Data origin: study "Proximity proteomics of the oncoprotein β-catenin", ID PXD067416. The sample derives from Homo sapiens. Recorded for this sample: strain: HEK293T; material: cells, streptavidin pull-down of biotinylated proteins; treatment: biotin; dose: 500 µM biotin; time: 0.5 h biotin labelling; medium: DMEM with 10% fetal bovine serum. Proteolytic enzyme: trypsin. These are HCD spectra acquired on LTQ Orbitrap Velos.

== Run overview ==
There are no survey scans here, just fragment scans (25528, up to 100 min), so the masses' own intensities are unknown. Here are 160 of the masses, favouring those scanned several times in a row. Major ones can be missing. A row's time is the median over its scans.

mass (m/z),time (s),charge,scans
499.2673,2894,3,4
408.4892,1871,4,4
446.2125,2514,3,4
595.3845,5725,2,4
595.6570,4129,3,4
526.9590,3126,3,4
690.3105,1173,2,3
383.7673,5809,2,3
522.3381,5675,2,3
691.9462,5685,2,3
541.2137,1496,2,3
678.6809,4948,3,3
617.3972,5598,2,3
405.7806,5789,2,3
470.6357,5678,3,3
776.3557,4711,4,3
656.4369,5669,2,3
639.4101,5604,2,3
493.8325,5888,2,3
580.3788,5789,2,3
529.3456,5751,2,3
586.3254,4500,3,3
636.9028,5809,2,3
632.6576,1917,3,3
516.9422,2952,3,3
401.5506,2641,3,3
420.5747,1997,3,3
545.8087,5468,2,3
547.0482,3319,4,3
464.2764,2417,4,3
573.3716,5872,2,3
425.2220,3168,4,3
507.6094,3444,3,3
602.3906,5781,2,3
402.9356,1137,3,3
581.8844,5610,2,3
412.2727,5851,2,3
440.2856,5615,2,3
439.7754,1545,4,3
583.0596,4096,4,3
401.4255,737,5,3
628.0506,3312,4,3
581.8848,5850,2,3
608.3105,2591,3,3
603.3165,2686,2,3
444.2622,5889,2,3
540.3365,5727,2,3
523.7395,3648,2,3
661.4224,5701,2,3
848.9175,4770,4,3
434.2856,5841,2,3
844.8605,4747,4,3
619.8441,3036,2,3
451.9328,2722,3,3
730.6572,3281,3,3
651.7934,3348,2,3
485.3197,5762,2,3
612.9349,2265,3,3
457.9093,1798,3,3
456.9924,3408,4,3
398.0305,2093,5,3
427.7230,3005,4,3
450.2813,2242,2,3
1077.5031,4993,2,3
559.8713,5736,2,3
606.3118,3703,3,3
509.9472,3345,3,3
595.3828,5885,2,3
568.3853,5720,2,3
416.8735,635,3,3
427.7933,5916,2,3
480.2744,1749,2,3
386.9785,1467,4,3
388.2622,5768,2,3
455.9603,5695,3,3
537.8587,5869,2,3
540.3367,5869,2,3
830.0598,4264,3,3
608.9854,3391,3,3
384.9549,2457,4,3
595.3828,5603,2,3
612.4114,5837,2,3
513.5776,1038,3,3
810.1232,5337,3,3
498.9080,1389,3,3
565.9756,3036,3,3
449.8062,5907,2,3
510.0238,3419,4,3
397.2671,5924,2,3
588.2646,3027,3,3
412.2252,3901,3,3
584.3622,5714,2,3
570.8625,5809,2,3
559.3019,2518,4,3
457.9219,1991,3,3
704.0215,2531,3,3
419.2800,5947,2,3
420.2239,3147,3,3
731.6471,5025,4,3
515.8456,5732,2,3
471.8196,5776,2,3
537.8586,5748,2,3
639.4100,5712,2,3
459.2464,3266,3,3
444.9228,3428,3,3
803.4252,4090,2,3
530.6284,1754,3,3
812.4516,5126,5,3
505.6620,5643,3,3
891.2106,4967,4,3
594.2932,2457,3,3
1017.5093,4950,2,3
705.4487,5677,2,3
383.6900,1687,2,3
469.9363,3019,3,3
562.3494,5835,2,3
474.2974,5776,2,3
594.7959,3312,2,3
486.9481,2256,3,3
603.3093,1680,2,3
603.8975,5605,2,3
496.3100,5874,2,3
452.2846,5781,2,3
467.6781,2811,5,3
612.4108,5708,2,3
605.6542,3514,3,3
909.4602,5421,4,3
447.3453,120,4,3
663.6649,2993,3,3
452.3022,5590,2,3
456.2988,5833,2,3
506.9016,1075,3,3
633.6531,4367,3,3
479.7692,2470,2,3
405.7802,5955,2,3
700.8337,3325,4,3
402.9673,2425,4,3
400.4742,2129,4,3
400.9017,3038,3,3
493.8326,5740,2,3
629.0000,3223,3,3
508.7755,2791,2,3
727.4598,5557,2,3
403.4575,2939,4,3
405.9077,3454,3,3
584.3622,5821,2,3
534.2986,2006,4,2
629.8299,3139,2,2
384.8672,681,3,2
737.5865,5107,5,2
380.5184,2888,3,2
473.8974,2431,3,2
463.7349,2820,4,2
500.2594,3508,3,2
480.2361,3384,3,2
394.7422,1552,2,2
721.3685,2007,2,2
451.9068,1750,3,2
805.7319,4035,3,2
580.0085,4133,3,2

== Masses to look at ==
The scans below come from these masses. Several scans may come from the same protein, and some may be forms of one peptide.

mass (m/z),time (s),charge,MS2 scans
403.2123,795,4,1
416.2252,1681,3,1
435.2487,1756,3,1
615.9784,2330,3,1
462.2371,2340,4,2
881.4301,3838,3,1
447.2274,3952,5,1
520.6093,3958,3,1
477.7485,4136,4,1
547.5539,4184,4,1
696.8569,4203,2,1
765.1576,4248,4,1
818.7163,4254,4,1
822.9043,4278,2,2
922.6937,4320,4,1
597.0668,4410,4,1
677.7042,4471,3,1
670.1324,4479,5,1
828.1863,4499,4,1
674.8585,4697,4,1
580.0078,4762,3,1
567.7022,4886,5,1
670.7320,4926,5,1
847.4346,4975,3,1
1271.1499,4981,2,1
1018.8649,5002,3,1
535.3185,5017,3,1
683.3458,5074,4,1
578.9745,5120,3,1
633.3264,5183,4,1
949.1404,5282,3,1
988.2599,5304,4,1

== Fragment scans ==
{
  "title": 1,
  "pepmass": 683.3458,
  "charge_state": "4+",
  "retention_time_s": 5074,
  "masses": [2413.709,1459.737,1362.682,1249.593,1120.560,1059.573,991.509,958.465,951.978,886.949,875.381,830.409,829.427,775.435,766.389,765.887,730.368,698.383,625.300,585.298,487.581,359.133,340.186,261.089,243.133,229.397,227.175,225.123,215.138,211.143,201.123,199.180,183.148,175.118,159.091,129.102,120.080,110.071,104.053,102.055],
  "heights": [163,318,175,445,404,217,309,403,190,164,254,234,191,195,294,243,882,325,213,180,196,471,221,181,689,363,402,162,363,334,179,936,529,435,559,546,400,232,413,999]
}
Likeliest peptide: LLWGDIMELEAPLEESESQKKER
Posterior probability: 0.99
Not ruled out: none found
Source protein: ATP-dependent RNA helicase DDX50 (DDX50, Q9BQ39)
Peak labels: 102.055 (imm E) | 199.180 (a2) | 730.368 (y12++) | 243.133 (int EL) | 159.091 (imm W) | 183.148 (int PL-CO) | 359.133 (int WGD) | 1249.593 (y10) | 175.118 (y1) | 104.053 (imm M) | 1120.560 (y9) | 958.465 (b8) | 227.175 (b2) | 215.138 (int EL-CO) | 211.143 (int PL) | 698.383 (b6) | 1459.737 (y12) | 991.509 (y8) | 766.389 (y13++ iso1) | 765.887 (y13++) | 830.409 (y14++) | 340.186 (int PLE) | 625.300 (y10++) | 775.435 (y6) | 829.427 (b7) | 261.089 (int ME) | 585.298 (b5) | 1362.682 (y11) | 886.949 (y15++) | 225.123 (int EL-H2O)

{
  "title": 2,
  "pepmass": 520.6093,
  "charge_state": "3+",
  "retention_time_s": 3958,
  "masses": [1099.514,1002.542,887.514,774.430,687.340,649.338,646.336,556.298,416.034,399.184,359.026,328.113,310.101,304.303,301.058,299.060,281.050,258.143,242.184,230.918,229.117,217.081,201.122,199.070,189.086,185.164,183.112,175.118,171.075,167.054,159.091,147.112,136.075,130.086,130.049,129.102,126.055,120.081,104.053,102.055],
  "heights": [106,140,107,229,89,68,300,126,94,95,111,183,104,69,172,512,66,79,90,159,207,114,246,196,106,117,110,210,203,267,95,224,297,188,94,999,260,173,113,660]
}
Likeliest peptide: ESEVLDLKEQLEK
Posterior probability: 0.99
Not ruled out: none found
Source protein: Pericentrin (PCNT, O95613)
Peak labels: 129.102 (y1-H2O) | 102.055 (a1) | 646.336 (y5) | 774.430 (y6) | 147.112 (y1) | 199.070 (b2-H2O) | 130.086 (y1-NH3) | 328.113 (b3-H2O) | 1002.542 (y8) | 217.081 (b2) | 887.514 (y7) | 189.086 (a2) | 258.143 (y2-H2O)

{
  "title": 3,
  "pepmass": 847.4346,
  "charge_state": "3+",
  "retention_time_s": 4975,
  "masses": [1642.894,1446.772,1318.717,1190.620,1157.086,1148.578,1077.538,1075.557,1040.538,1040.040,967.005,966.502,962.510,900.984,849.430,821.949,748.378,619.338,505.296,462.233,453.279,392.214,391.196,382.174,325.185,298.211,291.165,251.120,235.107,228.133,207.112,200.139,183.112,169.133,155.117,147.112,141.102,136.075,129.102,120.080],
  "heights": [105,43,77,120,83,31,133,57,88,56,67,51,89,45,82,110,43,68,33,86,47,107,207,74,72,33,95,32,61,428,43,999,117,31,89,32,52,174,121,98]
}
Likeliest peptide: NIYAFMGTPVQKLDLTENLTGSK
Posterior probability: 0.99
Not ruled out: none found
Source protein: Proliferation marker protein Ki-67 (MKI67, P46013)
Peak labels: 200.139 (a2) | 228.133 (b2) | 391.196 (b3) | 136.075 (imm Y) | 1077.538 (y10) | 129.102 (y1-H2O) | 1190.620 (y11) | 821.949 (y15++) | 392.214 (y4) | 1642.894 (y15) | 120.080 (imm F) | 291.165 (y3) | 962.510 (y9) | 1040.538 (y19++ iso1) | 462.233 (b4) | 1157.086 (y21++) | 849.430 (y8) | 1318.717 (y12) | 382.174 (int YAF) | 325.185 (int PVQ) | 619.338 (y6) | 967.005 (y18++ iso1) | 235.107 (int YA) | 1075.557 (y20++) | 1040.040 (y19++) | 966.502 (y18++) | 453.279 (int PVQK) | 900.984 (y17++) | 748.378 (y7) | 207.112 (int YA-CO) | 1446.772 (y13) | 505.296 (y5) | 147.112 (y1) | 1148.578 (y21-NH3++)

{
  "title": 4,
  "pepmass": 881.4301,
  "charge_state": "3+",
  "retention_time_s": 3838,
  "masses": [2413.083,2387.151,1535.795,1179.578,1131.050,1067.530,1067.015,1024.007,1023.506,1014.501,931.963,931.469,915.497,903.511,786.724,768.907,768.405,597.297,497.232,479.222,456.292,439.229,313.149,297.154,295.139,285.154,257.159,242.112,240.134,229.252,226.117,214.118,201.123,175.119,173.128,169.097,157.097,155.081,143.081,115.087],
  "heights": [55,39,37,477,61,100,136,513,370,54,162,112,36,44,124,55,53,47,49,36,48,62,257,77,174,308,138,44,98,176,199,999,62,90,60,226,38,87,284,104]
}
Likeliest peptide: AAAAPGASPSPGGDAAWSEAGPGPRPLAR
Posterior probability: 0.90
Not ruled out: none found
Source protein: DNA mismatch repair protein Msh6 (MSH6, P52701)
Peak labels: 214.118 (b3) | 1024.007 (y21++ iso1) | 1179.578 (y25++) | 1023.506 (y21++) | 285.154 (b4) | 143.081 (b2) | 313.149 (int PGAS) | 169.097 (int AP) | 226.117 (int APG) | 931.963 (y19++ iso1) | 257.159 (a4) | 1067.015 (y22++) | 931.469 (y19++) | 115.087 (a2) | 1067.530 (y22++ iso1) | 240.134 (int AAP) | 175.119 (y1) | 155.081 (int PG) | 297.154 (int AAPG) | 439.229 (b6) | 1131.050 (y24++) | 768.907 (y15++ iso1) | 1014.501 (y21-H2O++) | 768.405 (y15++) | 497.232 (int PGASPS) | 456.292 (y4) | 597.297 (b8) | 903.511 (y9-NH3) | 242.112 (int SPG) | 1535.795 (y15)

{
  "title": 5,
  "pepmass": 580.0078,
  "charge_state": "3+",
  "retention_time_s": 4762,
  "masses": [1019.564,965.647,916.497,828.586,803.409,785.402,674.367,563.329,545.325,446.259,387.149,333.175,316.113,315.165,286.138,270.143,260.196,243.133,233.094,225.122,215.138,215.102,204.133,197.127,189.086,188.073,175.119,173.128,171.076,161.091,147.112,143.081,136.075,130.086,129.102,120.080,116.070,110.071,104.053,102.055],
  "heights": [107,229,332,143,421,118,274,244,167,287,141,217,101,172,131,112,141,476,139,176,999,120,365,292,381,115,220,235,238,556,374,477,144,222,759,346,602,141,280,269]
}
Likeliest peptide: STVDAEAVHKLLTLIK
Posterior probability: 0.90
Not ruled out: none found
Source protein: DNA mismatch repair protein Msh6 (MSH6, P52701)
Peak labels: 129.102 (y1-H2O) | 161.091 (a2) | 189.086 (b2) | 147.112 (y1) | 674.367 (b13-H2O++) | 102.055 (imm E) | 171.076 (b2-H2O) | 965.647 (y8) | 130.086 (y1-NH3) | 828.586 (y7) | 260.196 (y2) | 387.149 (int DAEA) | 110.071 (imm H) | 286.138 (int VDA) | 270.143 (b3-H2O) | 316.113 (int DAE)

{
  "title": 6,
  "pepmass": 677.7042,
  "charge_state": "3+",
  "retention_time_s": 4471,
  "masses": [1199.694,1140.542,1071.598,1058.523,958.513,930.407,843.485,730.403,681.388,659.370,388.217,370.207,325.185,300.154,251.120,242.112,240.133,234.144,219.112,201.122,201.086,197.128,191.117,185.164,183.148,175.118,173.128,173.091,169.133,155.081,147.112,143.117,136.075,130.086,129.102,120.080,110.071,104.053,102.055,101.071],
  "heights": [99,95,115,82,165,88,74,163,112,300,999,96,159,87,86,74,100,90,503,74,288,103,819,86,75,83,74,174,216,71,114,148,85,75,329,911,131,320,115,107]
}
Likeliest peptide: AFMGTPVQKLDLAGTLPGSK
Posterior probability: 0.99
Not ruled out: none found
Source protein: Proliferation marker protein Ki-67 (MKI67, P46013)
Peak labels: 388.217 (y4) | 120.080 (imm F) | 191.117 (a2) | 219.112 (b2) | 129.102 (y1-H2O) | 104.053 (imm M) | 659.370 (y7) | 169.133 (int PV-CO) | 958.513 (y10) | 730.403 (y8) | 325.185 (int PVQ) | 1071.598 (y11) | 147.112 (y1) | 681.388 (int PVQKLD) | 101.071 (imm Q) | 197.128 (int PV) | 1199.694 (y12) | 370.207 (y4-H2O) | 234.144 (y2) | 300.154 (int DLA) | 130.086 (y1-NH3) | 242.112 (int PGS) | 843.485 (y9) | 155.081 (int PG)

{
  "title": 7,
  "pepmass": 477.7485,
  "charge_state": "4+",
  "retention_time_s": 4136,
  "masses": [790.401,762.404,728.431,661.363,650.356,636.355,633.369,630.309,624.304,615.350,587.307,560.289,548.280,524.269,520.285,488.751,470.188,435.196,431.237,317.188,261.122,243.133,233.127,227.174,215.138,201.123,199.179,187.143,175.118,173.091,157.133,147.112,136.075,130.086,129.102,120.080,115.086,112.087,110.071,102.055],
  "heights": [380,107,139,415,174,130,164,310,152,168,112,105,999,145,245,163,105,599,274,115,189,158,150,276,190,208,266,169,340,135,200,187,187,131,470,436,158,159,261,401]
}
Likeliest peptide: YRDLIEAADTIGQMRR
Posterior probability: 0.99
Not ruled out: none found
Source protein: Conserved oligomeric Golgi complex subunit 1 (COG1, Q8WTW3)
Peak labels: 548.280 (b4) | 435.196 (b3) | 661.363 (b5) | 102.055 (imm E) | 790.401 (b6) | 175.118 (y1) | 630.309 (y5-NH3) | 227.174 (int LI) | 199.179 (int LI-CO) | 520.285 (a4) | 215.138 (int TI) | 136.075 (imm Y) | 187.143 (int TI-CO) | 633.369 (a5) | 488.751 (y8++) | 112.087 (imm R-NH3) | 243.133 (int IE) | 624.304 (y11++) | 762.404 (a6)

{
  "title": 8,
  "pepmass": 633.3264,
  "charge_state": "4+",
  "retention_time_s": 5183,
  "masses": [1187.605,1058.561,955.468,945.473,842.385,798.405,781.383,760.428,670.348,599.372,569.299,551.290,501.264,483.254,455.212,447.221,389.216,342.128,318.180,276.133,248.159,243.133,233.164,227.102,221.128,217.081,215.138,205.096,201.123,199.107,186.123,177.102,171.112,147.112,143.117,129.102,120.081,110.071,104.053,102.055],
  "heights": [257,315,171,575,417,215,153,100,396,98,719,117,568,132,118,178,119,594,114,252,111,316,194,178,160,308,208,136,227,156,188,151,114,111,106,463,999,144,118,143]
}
Likeliest peptide: GKSEVPEDLAGFIELFQTPSHTK
Posterior probability: 0.99
Not ruled out: none found
Source protein: Proliferation marker protein Ki-67 (MKI67, P46013)
Peak labels: 120.081 (imm F) | 569.299 (y5) | 342.128 (int PED) | 945.473 (y8) | 501.264 (b5) | 129.102 (y1-H2O) | 842.385 (b8) | 670.348 (y6) | 243.133 (int IE) | 1058.561 (y9) | 217.081 (int SE) | 1187.605 (y10) | 276.133 (int FQ) | 798.405 (y7) | 215.138 (int IE-CO) | 186.123 (b2) | 227.102 (int PE) | 447.221 (int GFIE) | 955.468 (b9) | 199.107 (int TP) | 781.383 (y7-NH3) | 177.102 (int GF-CO) | 110.071 (imm H) | 102.055 (imm E) | 205.096 (int GF) | 483.254 (y12+++) | 389.216 (int LFQ) | 455.212 (int EVPE) | 551.290 (y5-H2O) | 171.112 (int TP-CO) | 318.180 (int GFI) | 248.159 (y2) | 147.112 (y1)

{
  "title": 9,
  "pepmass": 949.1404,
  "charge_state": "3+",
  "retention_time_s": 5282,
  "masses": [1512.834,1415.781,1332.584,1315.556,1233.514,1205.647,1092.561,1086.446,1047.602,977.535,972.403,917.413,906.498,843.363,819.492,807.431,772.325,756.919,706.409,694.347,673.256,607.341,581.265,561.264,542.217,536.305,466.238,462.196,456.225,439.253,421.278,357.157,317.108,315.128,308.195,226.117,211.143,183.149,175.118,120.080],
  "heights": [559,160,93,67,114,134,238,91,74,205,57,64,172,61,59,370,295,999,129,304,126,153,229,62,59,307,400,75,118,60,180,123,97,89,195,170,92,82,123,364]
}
Likeliest peptide: SNDPQMVAENFVPPLLDAVLIDYQR selected as M+1
Posterior probability: 0.90
Not ruled out: none found
Source protein: Exportin-1 (XPO1, O14980)
Peak labels: 756.919 (y13++) | 1512.834 (y13) | 466.238 (y3) | 807.431 (y6) | 120.080 (imm F) | 536.305 (int PPLLD) | 694.347 (y5) | 772.325 (b7) | 1092.561 (y9) | 581.265 (y4) | 977.535 (y8) | 308.195 (int PPL) | 421.278 (int PPLL) | 906.498 (y7) | 226.117 (int PQ) | 1415.781 (y12) | 607.341 (int PPLLDA) | 1205.647 (y10) | 673.256 (b6) | 175.118 (y1) | 357.157 (int PQM) | 456.225 (int PQMV) | 1233.514 (b11) | 317.108 (b3) | 1332.584 (b12) | 211.143 (int PL) | 1086.446 (b10) | 315.128 (int AEN) | 183.149 (int PL-CO) | 462.196 (int AENF) | 1315.556 (b12-NH3) | 843.363 (b8) | 439.253 (int PLLD) | 542.217 (b5) | 972.403 (b9)

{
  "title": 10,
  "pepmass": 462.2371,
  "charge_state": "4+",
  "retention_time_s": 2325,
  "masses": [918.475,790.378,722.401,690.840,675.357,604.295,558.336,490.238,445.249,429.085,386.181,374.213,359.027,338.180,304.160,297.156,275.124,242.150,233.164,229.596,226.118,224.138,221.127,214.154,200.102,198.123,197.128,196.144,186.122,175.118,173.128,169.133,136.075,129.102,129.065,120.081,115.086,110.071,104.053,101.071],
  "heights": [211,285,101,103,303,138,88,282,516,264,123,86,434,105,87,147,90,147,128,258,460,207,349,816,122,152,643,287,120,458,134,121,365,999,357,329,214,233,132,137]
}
Likeliest peptide: QIPQATASMKDGKWER
Posterior probability: 0.99
Not ruled out: none found
Source protein: D-3-phosphoglycerate dehydrogenase (PHGDH, O43175)
Peak labels: 214.154 (a2) | 175.118 (y1) | 675.357 (y5) | 790.378 (y6) | 490.238 (y3) | 918.475 (y7) | 224.138 (b2-H2O) | 242.150 (b2) | 297.156 (int PQA) | 604.295 (y10++) | 101.071 (a1) | 104.053 (imm M) | 338.180 (y5++) | 304.160 (y2)
Probable second peptide in the scan: TFHHVYSGKDLIAQAR (4+), giving 374.213 (y3) | 386.181 (b3) | 445.249 (y4) | 558.336 (y5)

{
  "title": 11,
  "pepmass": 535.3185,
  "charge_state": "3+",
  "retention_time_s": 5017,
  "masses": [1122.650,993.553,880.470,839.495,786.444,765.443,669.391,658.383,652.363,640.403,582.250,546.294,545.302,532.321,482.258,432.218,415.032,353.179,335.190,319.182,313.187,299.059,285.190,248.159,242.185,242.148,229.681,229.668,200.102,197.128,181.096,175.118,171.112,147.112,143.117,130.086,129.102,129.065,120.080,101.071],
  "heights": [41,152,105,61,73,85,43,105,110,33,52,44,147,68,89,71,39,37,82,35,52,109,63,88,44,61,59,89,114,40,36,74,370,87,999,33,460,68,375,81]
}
Likeliest peptide: GLAGALKLDLGLFSTK
Posterior probability: 0.99
Not ruled out: none found
Source protein: Lysine-specific demethylase 6A (KDM6A, O15550) (or a close relative)
Peak labels: 143.117 (a2) | 129.102 (y1-H2O) | 120.080 (imm F) | 171.112 (b2) | 993.553 (y9) | 200.102 (int AGA) | 652.363 (y6) | 880.470 (y8) | 482.258 (y4) | 248.159 (y2) | 147.112 (y1) | 765.443 (y7) | 335.190 (y3) | 101.071 (int AG-CO) | 129.065 (int AG) | 839.495 (b9) | 242.148 (b3) | 313.187 (int LAGA) | 242.185 (int LK) | 130.086 (y1-NH3)

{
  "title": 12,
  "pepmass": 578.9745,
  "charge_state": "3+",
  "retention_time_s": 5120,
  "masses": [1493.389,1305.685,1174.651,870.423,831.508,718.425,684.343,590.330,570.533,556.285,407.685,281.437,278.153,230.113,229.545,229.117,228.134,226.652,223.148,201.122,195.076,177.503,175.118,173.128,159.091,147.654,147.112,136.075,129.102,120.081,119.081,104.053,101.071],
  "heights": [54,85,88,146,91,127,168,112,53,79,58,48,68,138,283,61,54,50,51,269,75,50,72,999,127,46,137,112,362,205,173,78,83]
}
Likeliest peptide: SLTQMEDVLKALQMK
Posterior probability: 0.99
Not ruled out: none found
Source protein: Protein Mis18-alpha (MIS18A, Q9NYP9)
Peak labels: 173.128 (a2) | 129.102 (y1-H2O) | 201.122 (b2) | 230.113 (int TQ) | 147.112 (y1) | 718.425 (y6) | 590.330 (y5) | 831.508 (y7) | 1174.651 (y10) | 1305.685 (y11) | 101.071 (imm Q) | 104.053 (imm M) | 278.153 (y2)

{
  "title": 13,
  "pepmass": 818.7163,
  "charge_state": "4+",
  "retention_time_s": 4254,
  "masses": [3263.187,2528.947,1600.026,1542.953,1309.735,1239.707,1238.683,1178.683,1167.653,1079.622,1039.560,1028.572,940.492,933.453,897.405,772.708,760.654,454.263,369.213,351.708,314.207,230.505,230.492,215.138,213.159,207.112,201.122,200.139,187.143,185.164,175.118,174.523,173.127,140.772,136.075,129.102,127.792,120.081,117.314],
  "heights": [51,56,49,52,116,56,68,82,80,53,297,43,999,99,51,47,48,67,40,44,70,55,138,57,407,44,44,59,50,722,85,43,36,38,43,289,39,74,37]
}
Likeliest peptide: VLTGTPLRPGVSIVSGNTVLAAKVPGNQAAVQR selected as M+1
Posterior probability: 0.70
Not ruled out: VLTGTPLRPGVSIVSGN(+0.98)TVLAAKVPGNQAAVQR (0.20)
The extra dalton could be deamidation or an isotope peak.
Source protein: Chromodomain-helicase-DNA-binding protein 8 (CHD8, Q9HCK8)
Peak labels (first sequence): 940.492 (y9) | 185.164 (a2) | 213.159 (b2) | 1039.560 (y10) | 1309.735 (y13) | 175.118 (y1) | 1178.683 (b12) | 1167.653 (y11) | 314.207 (b3) | 1238.683 (y12) | 454.263 (b5-H2O) | 200.139 (int AK) | 215.138 (int LT) | 187.143 (int LT-CO) | 201.122 (int SI) | 369.213 (int GTPL) | 173.127 (int SI-CO)

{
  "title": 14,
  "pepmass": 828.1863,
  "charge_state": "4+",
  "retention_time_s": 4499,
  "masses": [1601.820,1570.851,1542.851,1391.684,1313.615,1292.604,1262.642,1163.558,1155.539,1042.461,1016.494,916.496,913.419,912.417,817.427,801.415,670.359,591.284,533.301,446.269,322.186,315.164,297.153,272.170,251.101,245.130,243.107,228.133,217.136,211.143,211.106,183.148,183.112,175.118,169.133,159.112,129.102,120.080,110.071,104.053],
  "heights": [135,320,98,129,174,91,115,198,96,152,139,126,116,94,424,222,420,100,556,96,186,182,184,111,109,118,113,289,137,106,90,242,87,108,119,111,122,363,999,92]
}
Likeliest peptide: LNSVQSSERPLFLVHPIEGSTTVFHSLASR selected as M+1
Posterior probability: 0.85
Not ruled out: anything else (0.15)
Source protein: Fatty acid synthase (FASN, P49327)
Peak labels: 110.071 (imm H) | 533.301 (y5) | 817.427 (y7) | 670.359 (y6) | 120.080 (imm F) | 1570.851 (b14) | 228.133 (b2) | 183.148 (int PL-CO) | 801.415 (y15++) | 297.153 (b3-H2O) | 315.164 (b3) | 1601.820 (y15) | 1391.684 (y13) | 916.496 (y8) | 1262.642 (y12) | 175.118 (y1) | 211.143 (int PL) | 1542.851 (a14) | 446.269 (y4) | 211.106 (b2-NH3)

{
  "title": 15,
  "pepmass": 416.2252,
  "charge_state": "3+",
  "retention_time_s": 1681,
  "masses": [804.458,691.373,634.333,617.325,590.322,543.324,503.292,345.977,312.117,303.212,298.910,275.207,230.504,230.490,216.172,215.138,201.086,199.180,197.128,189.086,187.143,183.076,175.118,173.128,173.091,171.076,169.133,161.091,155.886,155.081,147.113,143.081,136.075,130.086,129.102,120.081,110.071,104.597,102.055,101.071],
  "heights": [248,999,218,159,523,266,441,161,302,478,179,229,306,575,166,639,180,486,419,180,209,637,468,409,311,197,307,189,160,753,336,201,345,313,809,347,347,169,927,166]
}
Likeliest peptide: EAELLTSAEKR
Posterior probability: 0.99
Not ruled out: none found
Source protein: Mitotic checkpoint serine/threonine-protein kinase BUB1 beta (BUB1B, O60566)
Peak labels: 691.373 (y6) | 102.055 (a1) | 183.076 (b2-H2O) | 590.322 (y5) | 303.212 (y2) | 175.118 (y1) | 503.292 (y4) | 173.091 (a2) | 312.117 (b3-H2O) | 804.458 (y7) | 201.086 (b2)

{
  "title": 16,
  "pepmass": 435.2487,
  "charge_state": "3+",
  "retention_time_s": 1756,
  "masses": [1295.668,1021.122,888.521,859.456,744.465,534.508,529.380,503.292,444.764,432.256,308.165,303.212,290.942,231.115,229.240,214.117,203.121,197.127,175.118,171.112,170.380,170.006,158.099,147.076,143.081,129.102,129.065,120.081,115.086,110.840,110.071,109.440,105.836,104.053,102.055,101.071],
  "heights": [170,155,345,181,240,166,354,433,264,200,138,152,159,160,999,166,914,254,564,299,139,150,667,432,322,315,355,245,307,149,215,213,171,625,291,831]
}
Likeliest peptide: SSQIGSSQLLKR
Posterior probability: 0.90
Not ruled out: none found
Source protein: KAT8 regulatory NSL complex subunit 3 (KANSL3, Q9P2N6)
Peak labels: 101.071 (imm Q) | 175.118 (y1) | 147.076 (a2) | 529.380 (y4) | 888.521 (y8) | 444.764 (y8++) | 744.465 (y6) | 303.212 (y2)

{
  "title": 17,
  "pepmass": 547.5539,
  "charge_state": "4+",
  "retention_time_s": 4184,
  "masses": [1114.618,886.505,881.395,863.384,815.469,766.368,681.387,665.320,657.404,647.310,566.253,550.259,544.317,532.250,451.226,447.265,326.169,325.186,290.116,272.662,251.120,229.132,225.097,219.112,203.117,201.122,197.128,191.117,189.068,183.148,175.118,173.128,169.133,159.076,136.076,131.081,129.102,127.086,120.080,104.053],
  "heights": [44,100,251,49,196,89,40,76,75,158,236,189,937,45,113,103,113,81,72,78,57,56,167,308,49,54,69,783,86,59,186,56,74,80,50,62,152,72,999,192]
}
Compared with scan 6, this peptide measures about 156.10 Da heavier. Recurring here: scan 6's b2. Moved by the same mass: scan 6's y4 to 544.317 (y5 here), y7 to 815.469 (y8 here), y8 to 886.505 (y9 here), y10 to 1114.618 (y11 here).
Likeliest peptide: AFMGTPVQKLDLAGTLPGSKR
Posterior probability: 0.90
Not ruled out: none found
Source protein: Proliferation marker protein Ki-67 (MKI67, P46013)
Peak labels: 120.080 (imm F) | 544.317 (y5) | 191.117 (a2) | 219.112 (b2) | 815.469 (y8) | 104.053 (imm M) | 175.118 (y1) | 447.265 (y4) | 886.505 (y9) | 189.068 (int MG) | 325.186 (int PVQ) | 159.076 (int GT) | 272.662 (y5++) | 657.404 (y6) | 169.133 (int PV-CO) | 290.116 (int MGT) | 197.128 (int PV) | 131.081 (int GT-CO) | 1114.618 (y11) | 681.387 (int PVQKLD)
Probable second peptide in the scan: SHPLDPIDTVDFER (3+), giving 225.097 (b2) | 451.226 (y3) | 550.259 (b5) | 566.253 (y4) | 647.310 (b6) | 665.320 (y5) | 766.368 (y6) | 881.395 (y7)

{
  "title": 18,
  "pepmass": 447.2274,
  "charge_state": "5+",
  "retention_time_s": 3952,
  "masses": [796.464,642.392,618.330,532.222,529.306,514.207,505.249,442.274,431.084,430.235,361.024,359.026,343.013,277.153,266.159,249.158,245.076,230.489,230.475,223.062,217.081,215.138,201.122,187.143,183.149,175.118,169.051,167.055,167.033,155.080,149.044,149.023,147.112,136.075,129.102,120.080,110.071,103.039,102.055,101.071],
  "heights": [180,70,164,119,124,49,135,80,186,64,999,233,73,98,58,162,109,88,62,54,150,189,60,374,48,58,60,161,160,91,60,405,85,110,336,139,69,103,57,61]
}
Likeliest peptide: AASELGQQPMTSSDLISSPGKK
Posterior probability: 0.55
Not ruled out: anything else (0.45)
Source protein: Isoform 2 of PDZ domain-containing protein 2 (PDZD2, O15018-2), if the peptide is right
Peak labels: 129.102 (y1-H2O) | 215.138 (y4++) | 147.112 (y1) | 101.071 (imm Q) | 102.055 (imm E)

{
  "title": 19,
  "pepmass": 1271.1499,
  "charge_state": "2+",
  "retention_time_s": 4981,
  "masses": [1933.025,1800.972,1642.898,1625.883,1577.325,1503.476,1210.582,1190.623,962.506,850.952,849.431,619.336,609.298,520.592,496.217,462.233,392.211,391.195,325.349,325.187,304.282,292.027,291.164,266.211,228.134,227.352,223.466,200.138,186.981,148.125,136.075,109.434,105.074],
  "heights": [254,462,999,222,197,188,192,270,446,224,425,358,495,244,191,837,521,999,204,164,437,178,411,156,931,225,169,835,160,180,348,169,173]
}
Likeliest peptide: NIYAFMGTPVQKLDLTENLTGSK selected as M+1
Posterior probability: 0.99
Not ruled out: none found
Source protein: Proliferation marker protein Ki-67 (MKI67, P46013)
Peak labels: 391.195 (b3) | 1642.898 (y15) | 228.134 (b2) | 462.233 (b4) | 200.138 (a2) | 392.211 (y4) | 609.298 (b5) | 1800.972 (y17) | 962.506 (y9) | 849.431 (y8) | 291.164 (y3) | 619.336 (y6) | 136.075 (imm Y) | 1190.623 (y11) | 1625.883 (y15-NH3) | 325.187 (int PVQ)

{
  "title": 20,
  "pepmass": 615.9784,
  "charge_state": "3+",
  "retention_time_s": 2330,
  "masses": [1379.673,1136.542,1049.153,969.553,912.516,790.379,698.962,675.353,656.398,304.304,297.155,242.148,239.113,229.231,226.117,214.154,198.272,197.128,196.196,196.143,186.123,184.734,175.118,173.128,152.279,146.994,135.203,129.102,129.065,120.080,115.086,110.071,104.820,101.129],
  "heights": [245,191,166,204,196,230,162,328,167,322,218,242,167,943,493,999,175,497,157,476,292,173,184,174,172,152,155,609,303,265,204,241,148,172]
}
Same neutral mass as scan 10, in a different charge state and at about the same time. The peaks in common include that scan's b2, y1, y5 and y6.
Likeliest peptide: QIPQATASMKDGKWER
Posterior probability: 0.90
Not ruled out: none found
Source protein: D-3-phosphoglycerate dehydrogenase (PHGDH, O43175)
Peak labels: 214.154 (a2) | 675.353 (y5) | 1379.673 (y12) | 242.148 (b2) | 790.379 (y6) | 297.155 (int PQA) | 1136.542 (y9) | 175.118 (y1)

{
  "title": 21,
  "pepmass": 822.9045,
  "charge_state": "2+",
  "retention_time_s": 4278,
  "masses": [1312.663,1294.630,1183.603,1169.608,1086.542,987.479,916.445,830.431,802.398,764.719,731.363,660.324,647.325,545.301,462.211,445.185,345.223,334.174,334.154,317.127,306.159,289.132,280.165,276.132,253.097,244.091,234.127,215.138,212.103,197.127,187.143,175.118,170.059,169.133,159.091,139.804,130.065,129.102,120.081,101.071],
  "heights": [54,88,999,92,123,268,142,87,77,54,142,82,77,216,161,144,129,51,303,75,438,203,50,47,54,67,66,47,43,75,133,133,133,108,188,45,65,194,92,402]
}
Likeliest peptide: WFQPVANAADAEAVR
Posterior probability: 0.99
Not ruled out: none found
Source protein: Insulin receptor substrate 4 (IRS4, O14654)
Peak labels: 1183.603 (y12) | 306.159 (a2) | 101.071 (imm Q) | 334.154 (b2) | 987.479 (y10) | 545.301 (y5) | 159.091 (imm W) | 462.211 (b3) | 445.185 (b3-NH3) | 916.445 (y9) | 731.363 (y7) | 175.118 (y1) | 345.223 (y3) | 1086.542 (y11) | 169.133 (int PV-CO) | 120.081 (imm F) | 1294.630 (y13-NH3) | 660.324 (y6) | 802.398 (y8) | 647.325 (y13-H2O++) | 197.127 (int PV) | 276.132 (int FQ)

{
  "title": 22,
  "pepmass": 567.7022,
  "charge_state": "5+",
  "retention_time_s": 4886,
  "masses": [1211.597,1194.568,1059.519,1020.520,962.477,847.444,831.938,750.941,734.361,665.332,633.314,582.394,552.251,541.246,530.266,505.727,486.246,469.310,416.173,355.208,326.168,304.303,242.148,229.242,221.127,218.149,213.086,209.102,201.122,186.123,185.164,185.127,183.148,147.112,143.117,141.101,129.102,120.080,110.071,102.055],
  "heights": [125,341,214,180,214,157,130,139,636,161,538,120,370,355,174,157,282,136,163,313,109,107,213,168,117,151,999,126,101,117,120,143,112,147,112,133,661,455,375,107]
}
Likeliest peptide: REEHLSEEAIKVIAGLPDLTFMHAK
Posterior probability: 0.99
Not ruled out: none found
Source protein: Aftiphilin (AFTPH, Q6ULP2)
Peak labels: 213.086 (int PD) | 129.102 (y1-H2O) | 734.361 (y6) | 633.314 (y5) | 120.080 (imm F) | 110.071 (imm H) | 552.251 (b4) | 541.246 (b9++) | 1194.568 (b10) | 355.208 (y3) | 486.246 (y4) | 1059.519 (y9) | 962.477 (y8) | 242.148 (int IAG) | 530.266 (y9++) | 416.173 (int FMH) | 665.332 (b5) | 847.444 (y7) | 505.727 (b8++) | 218.149 (y2) | 147.112 (y1) | 185.127 (int AI) | 831.938 (b15++) | 209.102 (int HA) | 326.168 (int LPD) | 102.055 (imm E) | 201.122 (y2-NH3)

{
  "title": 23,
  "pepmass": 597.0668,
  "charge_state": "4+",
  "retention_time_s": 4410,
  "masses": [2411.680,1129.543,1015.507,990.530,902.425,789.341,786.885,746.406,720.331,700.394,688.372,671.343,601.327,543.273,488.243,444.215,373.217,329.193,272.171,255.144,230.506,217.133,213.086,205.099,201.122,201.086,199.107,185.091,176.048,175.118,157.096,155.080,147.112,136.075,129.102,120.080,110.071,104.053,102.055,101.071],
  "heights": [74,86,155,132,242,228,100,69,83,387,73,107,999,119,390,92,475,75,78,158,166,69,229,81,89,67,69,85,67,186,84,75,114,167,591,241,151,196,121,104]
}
Likeliest peptide: KADLDMDLLNSKNNLVIDTPR
Posterior probability: 0.99
Not ruled out: none found
Source protein: Chromodomain-helicase-DNA-binding protein 8 (CHD8, Q9HCK8)
Peak labels: 601.327 (y5) | 373.217 (y3) | 488.243 (y4) | 700.394 (y6) | 902.425 (b8) | 789.341 (b7) | 104.053 (imm M) | 175.118 (y1) | 255.144 (y2-NH3) | 1015.507 (b9) | 543.273 (b5) | 786.885 (b14++) | 444.215 (int NSKN) | 1129.543 (b10) | 272.171 (y2) | 199.107 (int TP)

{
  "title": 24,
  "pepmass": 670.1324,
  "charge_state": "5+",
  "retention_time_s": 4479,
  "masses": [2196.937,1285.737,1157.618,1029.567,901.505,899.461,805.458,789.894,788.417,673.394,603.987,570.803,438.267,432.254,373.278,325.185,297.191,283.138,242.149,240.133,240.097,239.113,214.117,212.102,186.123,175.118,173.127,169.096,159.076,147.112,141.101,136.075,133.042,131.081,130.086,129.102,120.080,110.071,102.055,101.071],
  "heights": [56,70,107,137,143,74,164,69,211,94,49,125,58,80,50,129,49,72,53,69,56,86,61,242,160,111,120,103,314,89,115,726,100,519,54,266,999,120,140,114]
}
Likeliest peptide: SANPAVSKDFSSHDEINNYLQQIDQLKER
Posterior probability: 0.90
Not ruled out: none found
Source protein: Golgin subfamily B member 1 (GOLGB1, Q14789)
Peak labels: 120.080 (imm F) | 136.075 (imm Y) | 131.081 (a2) | 159.076 (b2) | 212.102 (int NP) | 788.417 (y6) | 901.505 (y7) | 102.055 (imm E) | 1029.567 (y8) | 570.803 (y9-NH3++) | 110.071 (imm H) | 141.101 (int PA-CO) | 101.071 (imm Q) | 175.118 (y1) | 1157.618 (y9) | 169.096 (int PA) | 673.394 (y5) | 432.254 (y3) | 283.138 (int ANP) | 242.149 (int LQ)

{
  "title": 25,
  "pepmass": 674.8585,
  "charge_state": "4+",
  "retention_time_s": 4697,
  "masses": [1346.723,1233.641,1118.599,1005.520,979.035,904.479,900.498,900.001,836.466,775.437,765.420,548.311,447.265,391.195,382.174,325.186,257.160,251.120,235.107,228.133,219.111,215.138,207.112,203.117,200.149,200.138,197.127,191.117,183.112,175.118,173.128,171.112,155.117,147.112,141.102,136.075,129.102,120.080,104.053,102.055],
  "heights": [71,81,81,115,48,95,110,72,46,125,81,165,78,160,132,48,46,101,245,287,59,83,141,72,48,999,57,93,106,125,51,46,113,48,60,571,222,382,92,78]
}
Compared with scan 3, the neutral mass is about 156.12 Da heavier. Shared peaks include that scan's b2 and b3. Shifted by that mass, divided by the ion's charge: that scan's y10 to 1233.641 (y11 here), y11 to 1346.723 (y12 here), y15++ to 900.001 (y16++ here), y17++ to 979.035 (y18++ here).
Likeliest peptide: NIYAFMGTPVQKLDLTENLTGSKR
Posterior probability: 0.99
Not ruled out: none found
Source protein: Proliferation marker protein Ki-67 (MKI67, P46013)
Peak labels: 200.138 (a2) | 136.075 (imm Y) | 120.080 (imm F) | 228.133 (b2) | 235.107 (int YA) | 548.311 (y5) | 391.195 (b3) | 207.112 (int YA-CO) | 382.174 (int YAF) | 175.118 (y1) | 775.437 (y7) | 1005.520 (y9) | 900.498 (y16++ iso1) | 904.479 (y8) | 191.117 (int AF-CO) | 104.053 (imm M) | 215.138 (int LT) | 1233.641 (y11) | 102.055 (imm E) | 447.265 (y4) | 900.001 (y16++) | 1346.723 (y12) | 219.111 (int AF) | 197.127 (int PV) | 325.186 (int PVQ) | 979.035 (y18++) | 257.160 (int QK)

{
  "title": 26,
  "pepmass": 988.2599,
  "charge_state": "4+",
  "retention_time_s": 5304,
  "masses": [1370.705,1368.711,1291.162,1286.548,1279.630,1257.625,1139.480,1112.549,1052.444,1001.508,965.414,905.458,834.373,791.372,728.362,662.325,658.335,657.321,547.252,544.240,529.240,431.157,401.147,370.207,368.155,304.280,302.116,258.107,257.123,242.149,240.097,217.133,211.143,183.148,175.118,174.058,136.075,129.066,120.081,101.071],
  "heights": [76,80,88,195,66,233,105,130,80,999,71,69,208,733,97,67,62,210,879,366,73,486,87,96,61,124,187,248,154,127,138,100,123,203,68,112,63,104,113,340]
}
Likeliest peptide: (+42.01)-MQEIIASVDHIKFDLEIAVEQQLGAQPLPFPGMDK
Posterior probability: 0.90
Not ruled out: none found
Source protein: Cleavage and polyadenylation specificity factor subunit 4 (CPSF4, O95639)
Peak labels: 1001.508 (y9) | 547.252 (y5) | 791.372 (y7) | 431.157 (b3) | 544.240 (b4) | 101.071 (imm Q) | 258.107 (int QE) | 1257.625 (y12) | 657.321 (b5) | 183.148 (int PL-CO) | 302.116 (b2) | 257.123 (int QQ) | 240.097 (int QE-H2O) | 1112.549 (y10-NH3) | 242.149 (int QL) | 211.143 (int PL) | 120.081 (imm F) | 174.058 (b1) | 129.066 (int GA) | 728.362 (b6) | 370.207 (int QQL) | 401.147 (int PGMD) | 1370.705 (y13) | 529.240 (y5-H2O) | 1279.630 (b11) | 658.335 (b5 iso1)

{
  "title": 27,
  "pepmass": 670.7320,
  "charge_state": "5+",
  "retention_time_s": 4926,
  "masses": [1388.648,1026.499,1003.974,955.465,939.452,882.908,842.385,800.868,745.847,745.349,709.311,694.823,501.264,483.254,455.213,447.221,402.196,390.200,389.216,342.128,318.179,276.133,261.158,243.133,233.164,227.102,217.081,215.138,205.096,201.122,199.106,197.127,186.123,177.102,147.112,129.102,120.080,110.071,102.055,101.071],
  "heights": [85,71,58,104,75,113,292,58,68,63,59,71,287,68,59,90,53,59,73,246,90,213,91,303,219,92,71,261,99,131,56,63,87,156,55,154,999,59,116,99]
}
Compared with scan 8, the neutral mass is about 819.35 Da heavier. Shared peaks include that scan's b2, b5, b8, b9 and y1. Moved by the same mass: scan 8's y5 to 1388.648 (y12 here).
Likeliest peptide: GKSEVPEDLAGFIELFQTPSHTKESMTNEK
Posterior probability: 0.90
Not ruled out: none found
Source protein: Proliferation marker protein Ki-67 (MKI67, P46013)
Peak labels: 120.080 (imm F) | 243.133 (int IE) | 842.385 (b8) | 501.264 (b5) | 215.138 (int IE-CO) | 342.128 (int PED) | 233.164 (int FI-CO) | 276.133 (int FQ) | 177.102 (int GF-CO) | 129.102 (y1-H2O) | 102.055 (imm E) | 882.908 (y15++) | 955.465 (b9) | 101.071 (imm Q) | 205.096 (int GF) | 227.102 (int PE) | 261.158 (int FI) | 318.179 (int GFI) | 447.221 (int GFIE) | 186.123 (b2) | 1388.648 (y12) | 939.452 (y16++) | 389.216 (int LFQ) | 694.823 (y12++) | 217.081 (int SE) | 1026.499 (b10) | 483.254 (b5-H2O) | 745.847 (y13++ iso1) | 745.349 (y13++) | 197.127 (int VP) | 455.213 (int EVPE) | 110.071 (imm H) | 709.311 (y6) | 390.200 (y3) | 1003.974 (y17++) | 800.868 (y14-NH3++) | 199.106 (int TP) | 147.112 (y1) | 402.196 (b4)

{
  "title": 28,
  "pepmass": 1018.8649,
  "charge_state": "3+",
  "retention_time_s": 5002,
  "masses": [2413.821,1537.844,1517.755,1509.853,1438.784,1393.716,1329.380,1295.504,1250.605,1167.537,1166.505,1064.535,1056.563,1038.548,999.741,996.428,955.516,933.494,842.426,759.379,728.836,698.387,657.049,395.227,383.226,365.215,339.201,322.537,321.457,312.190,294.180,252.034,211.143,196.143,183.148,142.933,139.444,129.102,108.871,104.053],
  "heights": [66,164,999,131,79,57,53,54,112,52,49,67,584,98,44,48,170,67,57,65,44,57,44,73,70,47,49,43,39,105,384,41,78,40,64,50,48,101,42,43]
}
Likeliest peptide: (+42.01)-ATRVEVGSITPLTAVPGLGEMGKEETLTR
Posterior probability: 0.90
Not ruled out: none found
Source protein: Uncharacterized protein KIAA1671 (KIAA1671, Q9BY89)
Peak labels: 1517.755 (y14) | 1056.563 (b10) | 294.180 (int ITP-H2O) | 955.516 (b9) | 1537.844 (b15) | 1509.853 (a15) | 1250.605 (y11) | 312.190 (int ITP) | 1038.548 (b10-H2O) | 1438.784 (b14) | 211.143 (int PL) | 383.226 (int PLTA) | 933.494 (y8) | 1064.535 (y9) | 759.379 (y14++) | 183.148 (int PL-CO) | 842.426 (b8) | 104.053 (imm M)

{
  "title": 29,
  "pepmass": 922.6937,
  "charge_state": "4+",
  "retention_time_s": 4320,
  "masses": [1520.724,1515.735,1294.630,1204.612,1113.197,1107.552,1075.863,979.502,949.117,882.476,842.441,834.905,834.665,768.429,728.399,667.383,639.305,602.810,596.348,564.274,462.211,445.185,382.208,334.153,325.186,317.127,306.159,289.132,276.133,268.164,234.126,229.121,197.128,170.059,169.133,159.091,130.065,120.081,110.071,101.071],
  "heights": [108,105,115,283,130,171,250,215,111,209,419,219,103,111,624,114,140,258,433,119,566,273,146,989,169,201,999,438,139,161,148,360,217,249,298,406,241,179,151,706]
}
Likeliest peptide: WFQPVANAADAEAVRGAQDVAGGSN(+0.98)PGAHNPSANLAR
Posterior probability: 0.50
Not ruled out: WFQPVANAADAEAVRGAQ(+0.98)DVAGGSNPGAHNPSANLAR (0.15); WFQPVAN(+0.98)AADAEAVRGAQDVAGGSNPGAHNPSANLAR (0.05); WFQPVANAADAEAVRGAQDVAGGSNPGAHNPSANLAR selected as M+1 (0.05); anything else (0.25)
Source protein: Insulin receptor substrate 4 (IRS4, O14654), if the peptide is right
Peak labels (first sequence): 306.159 (a2) | 334.153 (b2) | 101.071 (imm Q) | 728.399 (y7) | 462.211 (b3) | 842.441 (y8) | 159.091 (imm W) | 169.133 (int PV-CO) | 1204.612 (y12) | 445.185 (b3-NH3) | 602.810 (y12++) | 197.128 (int PV) | 979.502 (y9) | 120.081 (imm F) | 1107.552 (y11) | 325.186 (int QPV) | 268.164 (int PVA) | 110.071 (imm H) | 382.208 (int PVAN) | 276.133 (int FQ) | 564.274 (y18+++) | 1294.630 (y27++) | 949.117 (y30+++) | 1520.724 (y16) | 1515.735 (y32++)

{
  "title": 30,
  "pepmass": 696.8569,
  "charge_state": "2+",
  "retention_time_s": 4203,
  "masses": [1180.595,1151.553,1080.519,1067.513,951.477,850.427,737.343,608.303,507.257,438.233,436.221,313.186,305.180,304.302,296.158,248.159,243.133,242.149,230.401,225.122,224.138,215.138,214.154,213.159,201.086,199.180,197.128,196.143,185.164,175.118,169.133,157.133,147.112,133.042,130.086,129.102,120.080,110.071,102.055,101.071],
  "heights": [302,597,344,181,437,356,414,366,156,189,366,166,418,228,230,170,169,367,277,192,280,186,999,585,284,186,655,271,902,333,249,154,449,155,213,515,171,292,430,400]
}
Likeliest peptide: QLAETLETAMGTK
Posterior probability: 0.99
Not ruled out: none found
Source protein: Uncharacterized protein KIAA1671 (KIAA1671, Q9BY89)
Peak labels: 214.154 (a2) | 197.128 (int TL-H2O) | 1151.553 (y11) | 129.102 (y1-H2O) | 147.112 (y1) | 951.477 (y9) | 102.055 (imm E) | 305.180 (y3) | 737.343 (y7) | 101.071 (a1) | 242.149 (b2) | 436.221 (y4) | 608.303 (y6) | 850.427 (y8) | 1080.519 (y10) | 201.086 (int AE) | 224.138 (b2-H2O) | 296.158 (b3-NH3) | 130.086 (y1-NH3) | 225.122 (b2-NH3) | 215.138 (int TL) | 248.159 (y2) | 243.133 (int LE) | 313.186 (b3) | 507.257 (y5)

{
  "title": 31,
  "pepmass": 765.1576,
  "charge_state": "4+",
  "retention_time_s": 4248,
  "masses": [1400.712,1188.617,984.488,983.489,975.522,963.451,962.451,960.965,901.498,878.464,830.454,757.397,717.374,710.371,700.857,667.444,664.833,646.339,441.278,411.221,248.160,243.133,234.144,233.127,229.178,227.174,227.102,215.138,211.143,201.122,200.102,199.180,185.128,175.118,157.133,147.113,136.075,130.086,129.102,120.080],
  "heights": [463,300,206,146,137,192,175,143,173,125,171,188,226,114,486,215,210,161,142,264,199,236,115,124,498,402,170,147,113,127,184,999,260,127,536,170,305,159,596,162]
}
Likeliest peptide: IIAQKIYGADDIELLPEAQHKAEVYTK selected as M+1
Posterior probability: 0.90
Not ruled out: none found
Source protein: C-1-tetrahydrofolate synthase, cytoplasmic (MTHFD1, P11586)
Peak labels: 199.180 (a2) | 129.102 (y1-H2O) | 157.133 (int IA-CO) | 700.857 (y12++) | 1400.712 (y12) | 227.174 (b2) | 136.075 (imm Y) | 1188.617 (b11) | 411.221 (y3) | 185.128 (int IA) | 243.133 (int IE) | 667.444 (b6) | 248.160 (y2) | 757.397 (y13++) | 200.102 (int AQ) | 147.113 (y1) | 227.102 (int PE) | 130.086 (y1-NH3) | 215.138 (int IE-CO) | 441.278 (int IAQK) | 975.522 (y8) | 878.464 (y15++) | 710.371 (y6) | 211.143 (int LP)

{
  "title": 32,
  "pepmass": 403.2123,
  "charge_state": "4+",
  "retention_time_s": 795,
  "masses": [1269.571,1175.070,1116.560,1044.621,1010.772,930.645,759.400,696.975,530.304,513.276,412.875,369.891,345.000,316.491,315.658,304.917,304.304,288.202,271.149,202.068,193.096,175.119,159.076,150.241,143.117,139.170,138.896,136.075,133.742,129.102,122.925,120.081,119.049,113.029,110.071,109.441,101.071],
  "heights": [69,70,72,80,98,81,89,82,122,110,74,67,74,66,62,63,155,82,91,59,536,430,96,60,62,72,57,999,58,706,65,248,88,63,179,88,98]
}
Likeliest peptide: KKDTAASGYGTQNIR
Posterior probability: 0.90
Not ruled out: none found
Source protein: Nitric oxide synthase-interacting protein (NOSIP, Q9Y314)
Peak labels: 136.075 (imm Y) | 129.102 (b2++) | 175.119 (y1) | 530.304 (y4) | 513.276 (y4-NH3) | 101.071 (imm Q) | 159.076 (int AS) | 759.400 (b8) | 288.202 (y2)

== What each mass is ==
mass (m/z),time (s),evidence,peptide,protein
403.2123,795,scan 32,KKDTAASGYGTQNIR,NOSIP
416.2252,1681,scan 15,EAELLTSAEKR,BUB1B
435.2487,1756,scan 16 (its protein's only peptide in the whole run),SSQIGSSQLLKR,KANSL3 (rests on one peptide)
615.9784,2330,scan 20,QIPQATASMKDGKWER,PHGDH
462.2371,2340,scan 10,QIPQATASMKDGKWER,PHGDH
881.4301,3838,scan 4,AAAAPGASPSPGGDAAWSEAGPGPRPLAR,MSH6
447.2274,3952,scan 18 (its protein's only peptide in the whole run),AASELGQQPMTSSDLISSPGKK (uncertain),"PDZD2, if the peptide is right (rests on one peptide)"
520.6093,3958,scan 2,ESEVLDLKEQLEK,PCNT
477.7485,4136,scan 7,YRDLIEAADTIGQMRR,COG1
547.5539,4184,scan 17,AFMGTPVQKLDLAGTLPGSKR,MKI67
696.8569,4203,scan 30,QLAETLETAMGTK,KIAA1671
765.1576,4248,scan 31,IIAQKIYGADDIELLPEAQHKAEVYTK selected as M+1,MTHFD1
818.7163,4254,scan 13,VLTGTPLRPGVSIVSGNTVLAAKVPGNQAAVQR selected as M+1 (uncertain),CHD8
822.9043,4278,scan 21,WFQPVANAADAEAVR,IRS4
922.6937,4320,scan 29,WFQPVANAADAEAVRGAQDVAGGSN(+0.98)PGAHNPSANLAR (uncertain),"IRS4, if the peptide is right"
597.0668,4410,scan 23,KADLDMDLLNSKNNLVIDTPR,CHD8
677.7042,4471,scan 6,AFMGTPVQKLDLAGTLPGSK,MKI67
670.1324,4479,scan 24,SANPAVSKDFSSHDEINNYLQQIDQLKER,GOLGB1
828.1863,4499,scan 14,LNSVQSSERPLFLVHPIEGSTTVFHSLASR selected as M+1,FASN
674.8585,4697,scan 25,NIYAFMGTPVQKLDLTENLTGSKR,MKI67
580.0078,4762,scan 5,STVDAEAVHKLLTLIK,MSH6
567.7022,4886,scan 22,REEHLSEEAIKVIAGLPDLTFMHAK,AFTPH
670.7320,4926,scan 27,GKSEVPEDLAGFIELFQTPSHTKESMTNEK,MKI67
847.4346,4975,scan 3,NIYAFMGTPVQKLDLTENLTGSK,MKI67
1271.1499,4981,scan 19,NIYAFMGTPVQKLDLTENLTGSK selected as M+1,MKI67
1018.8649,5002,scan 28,(+42.01)-ATRVEVGSITPLTAVPGLGEMGKEETLTR,KIAA1671
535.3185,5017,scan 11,GLAGALKLDLGLFSTK,KDM6A (or a close relative)
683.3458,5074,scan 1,LLWGDIMELEAPLEESESQKKER,DDX50
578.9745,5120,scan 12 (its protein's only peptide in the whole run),SLTQMEDVLKALQMK,MIS18A (rests on one peptide)
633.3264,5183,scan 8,GKSEVPEDLAGFIELFQTPSHTK,MKI67
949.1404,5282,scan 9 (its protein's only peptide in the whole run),SNDPQMVAENFVPPLLDAVLIDYQR selected as M+1,XPO1 (rests on one peptide)
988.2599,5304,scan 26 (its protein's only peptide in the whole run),(+42.01)-MQEIIASVDHIKFDLEIAVEQQLGAQPLPFPGMDK,CPSF4 (rests on one peptide)

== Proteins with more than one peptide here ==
- Scans 3, 6, 8, 17, 19, 25 and 27: 6 peptides of Proliferation marker protein Ki-67 (MKI67, P46013). These scans cover residues 1189-1209, 1550-1573 and 1702-1731 of its 3256 residues.
- Scans 4 and 5: 2 peptides of DNA mismatch repair protein Msh6 (MSH6, P52701). These scans cover residues 34-62 and 1343-1358 of its 1360 residues.
- Scans 13 and 23: 2 peptides of Chromodomain-helicase-DNA-binding protein 8 (CHD8, Q9HCK8). These scans cover residues 205-237 and 1380-1400 of its 2581 residues.
- Scans 28 and 30: 2 peptides of Uncharacterized protein KIAA1671 (KIAA1671, Q9BY89). These scans cover residues 2-30 and 1279-1291 of its 1806 residues.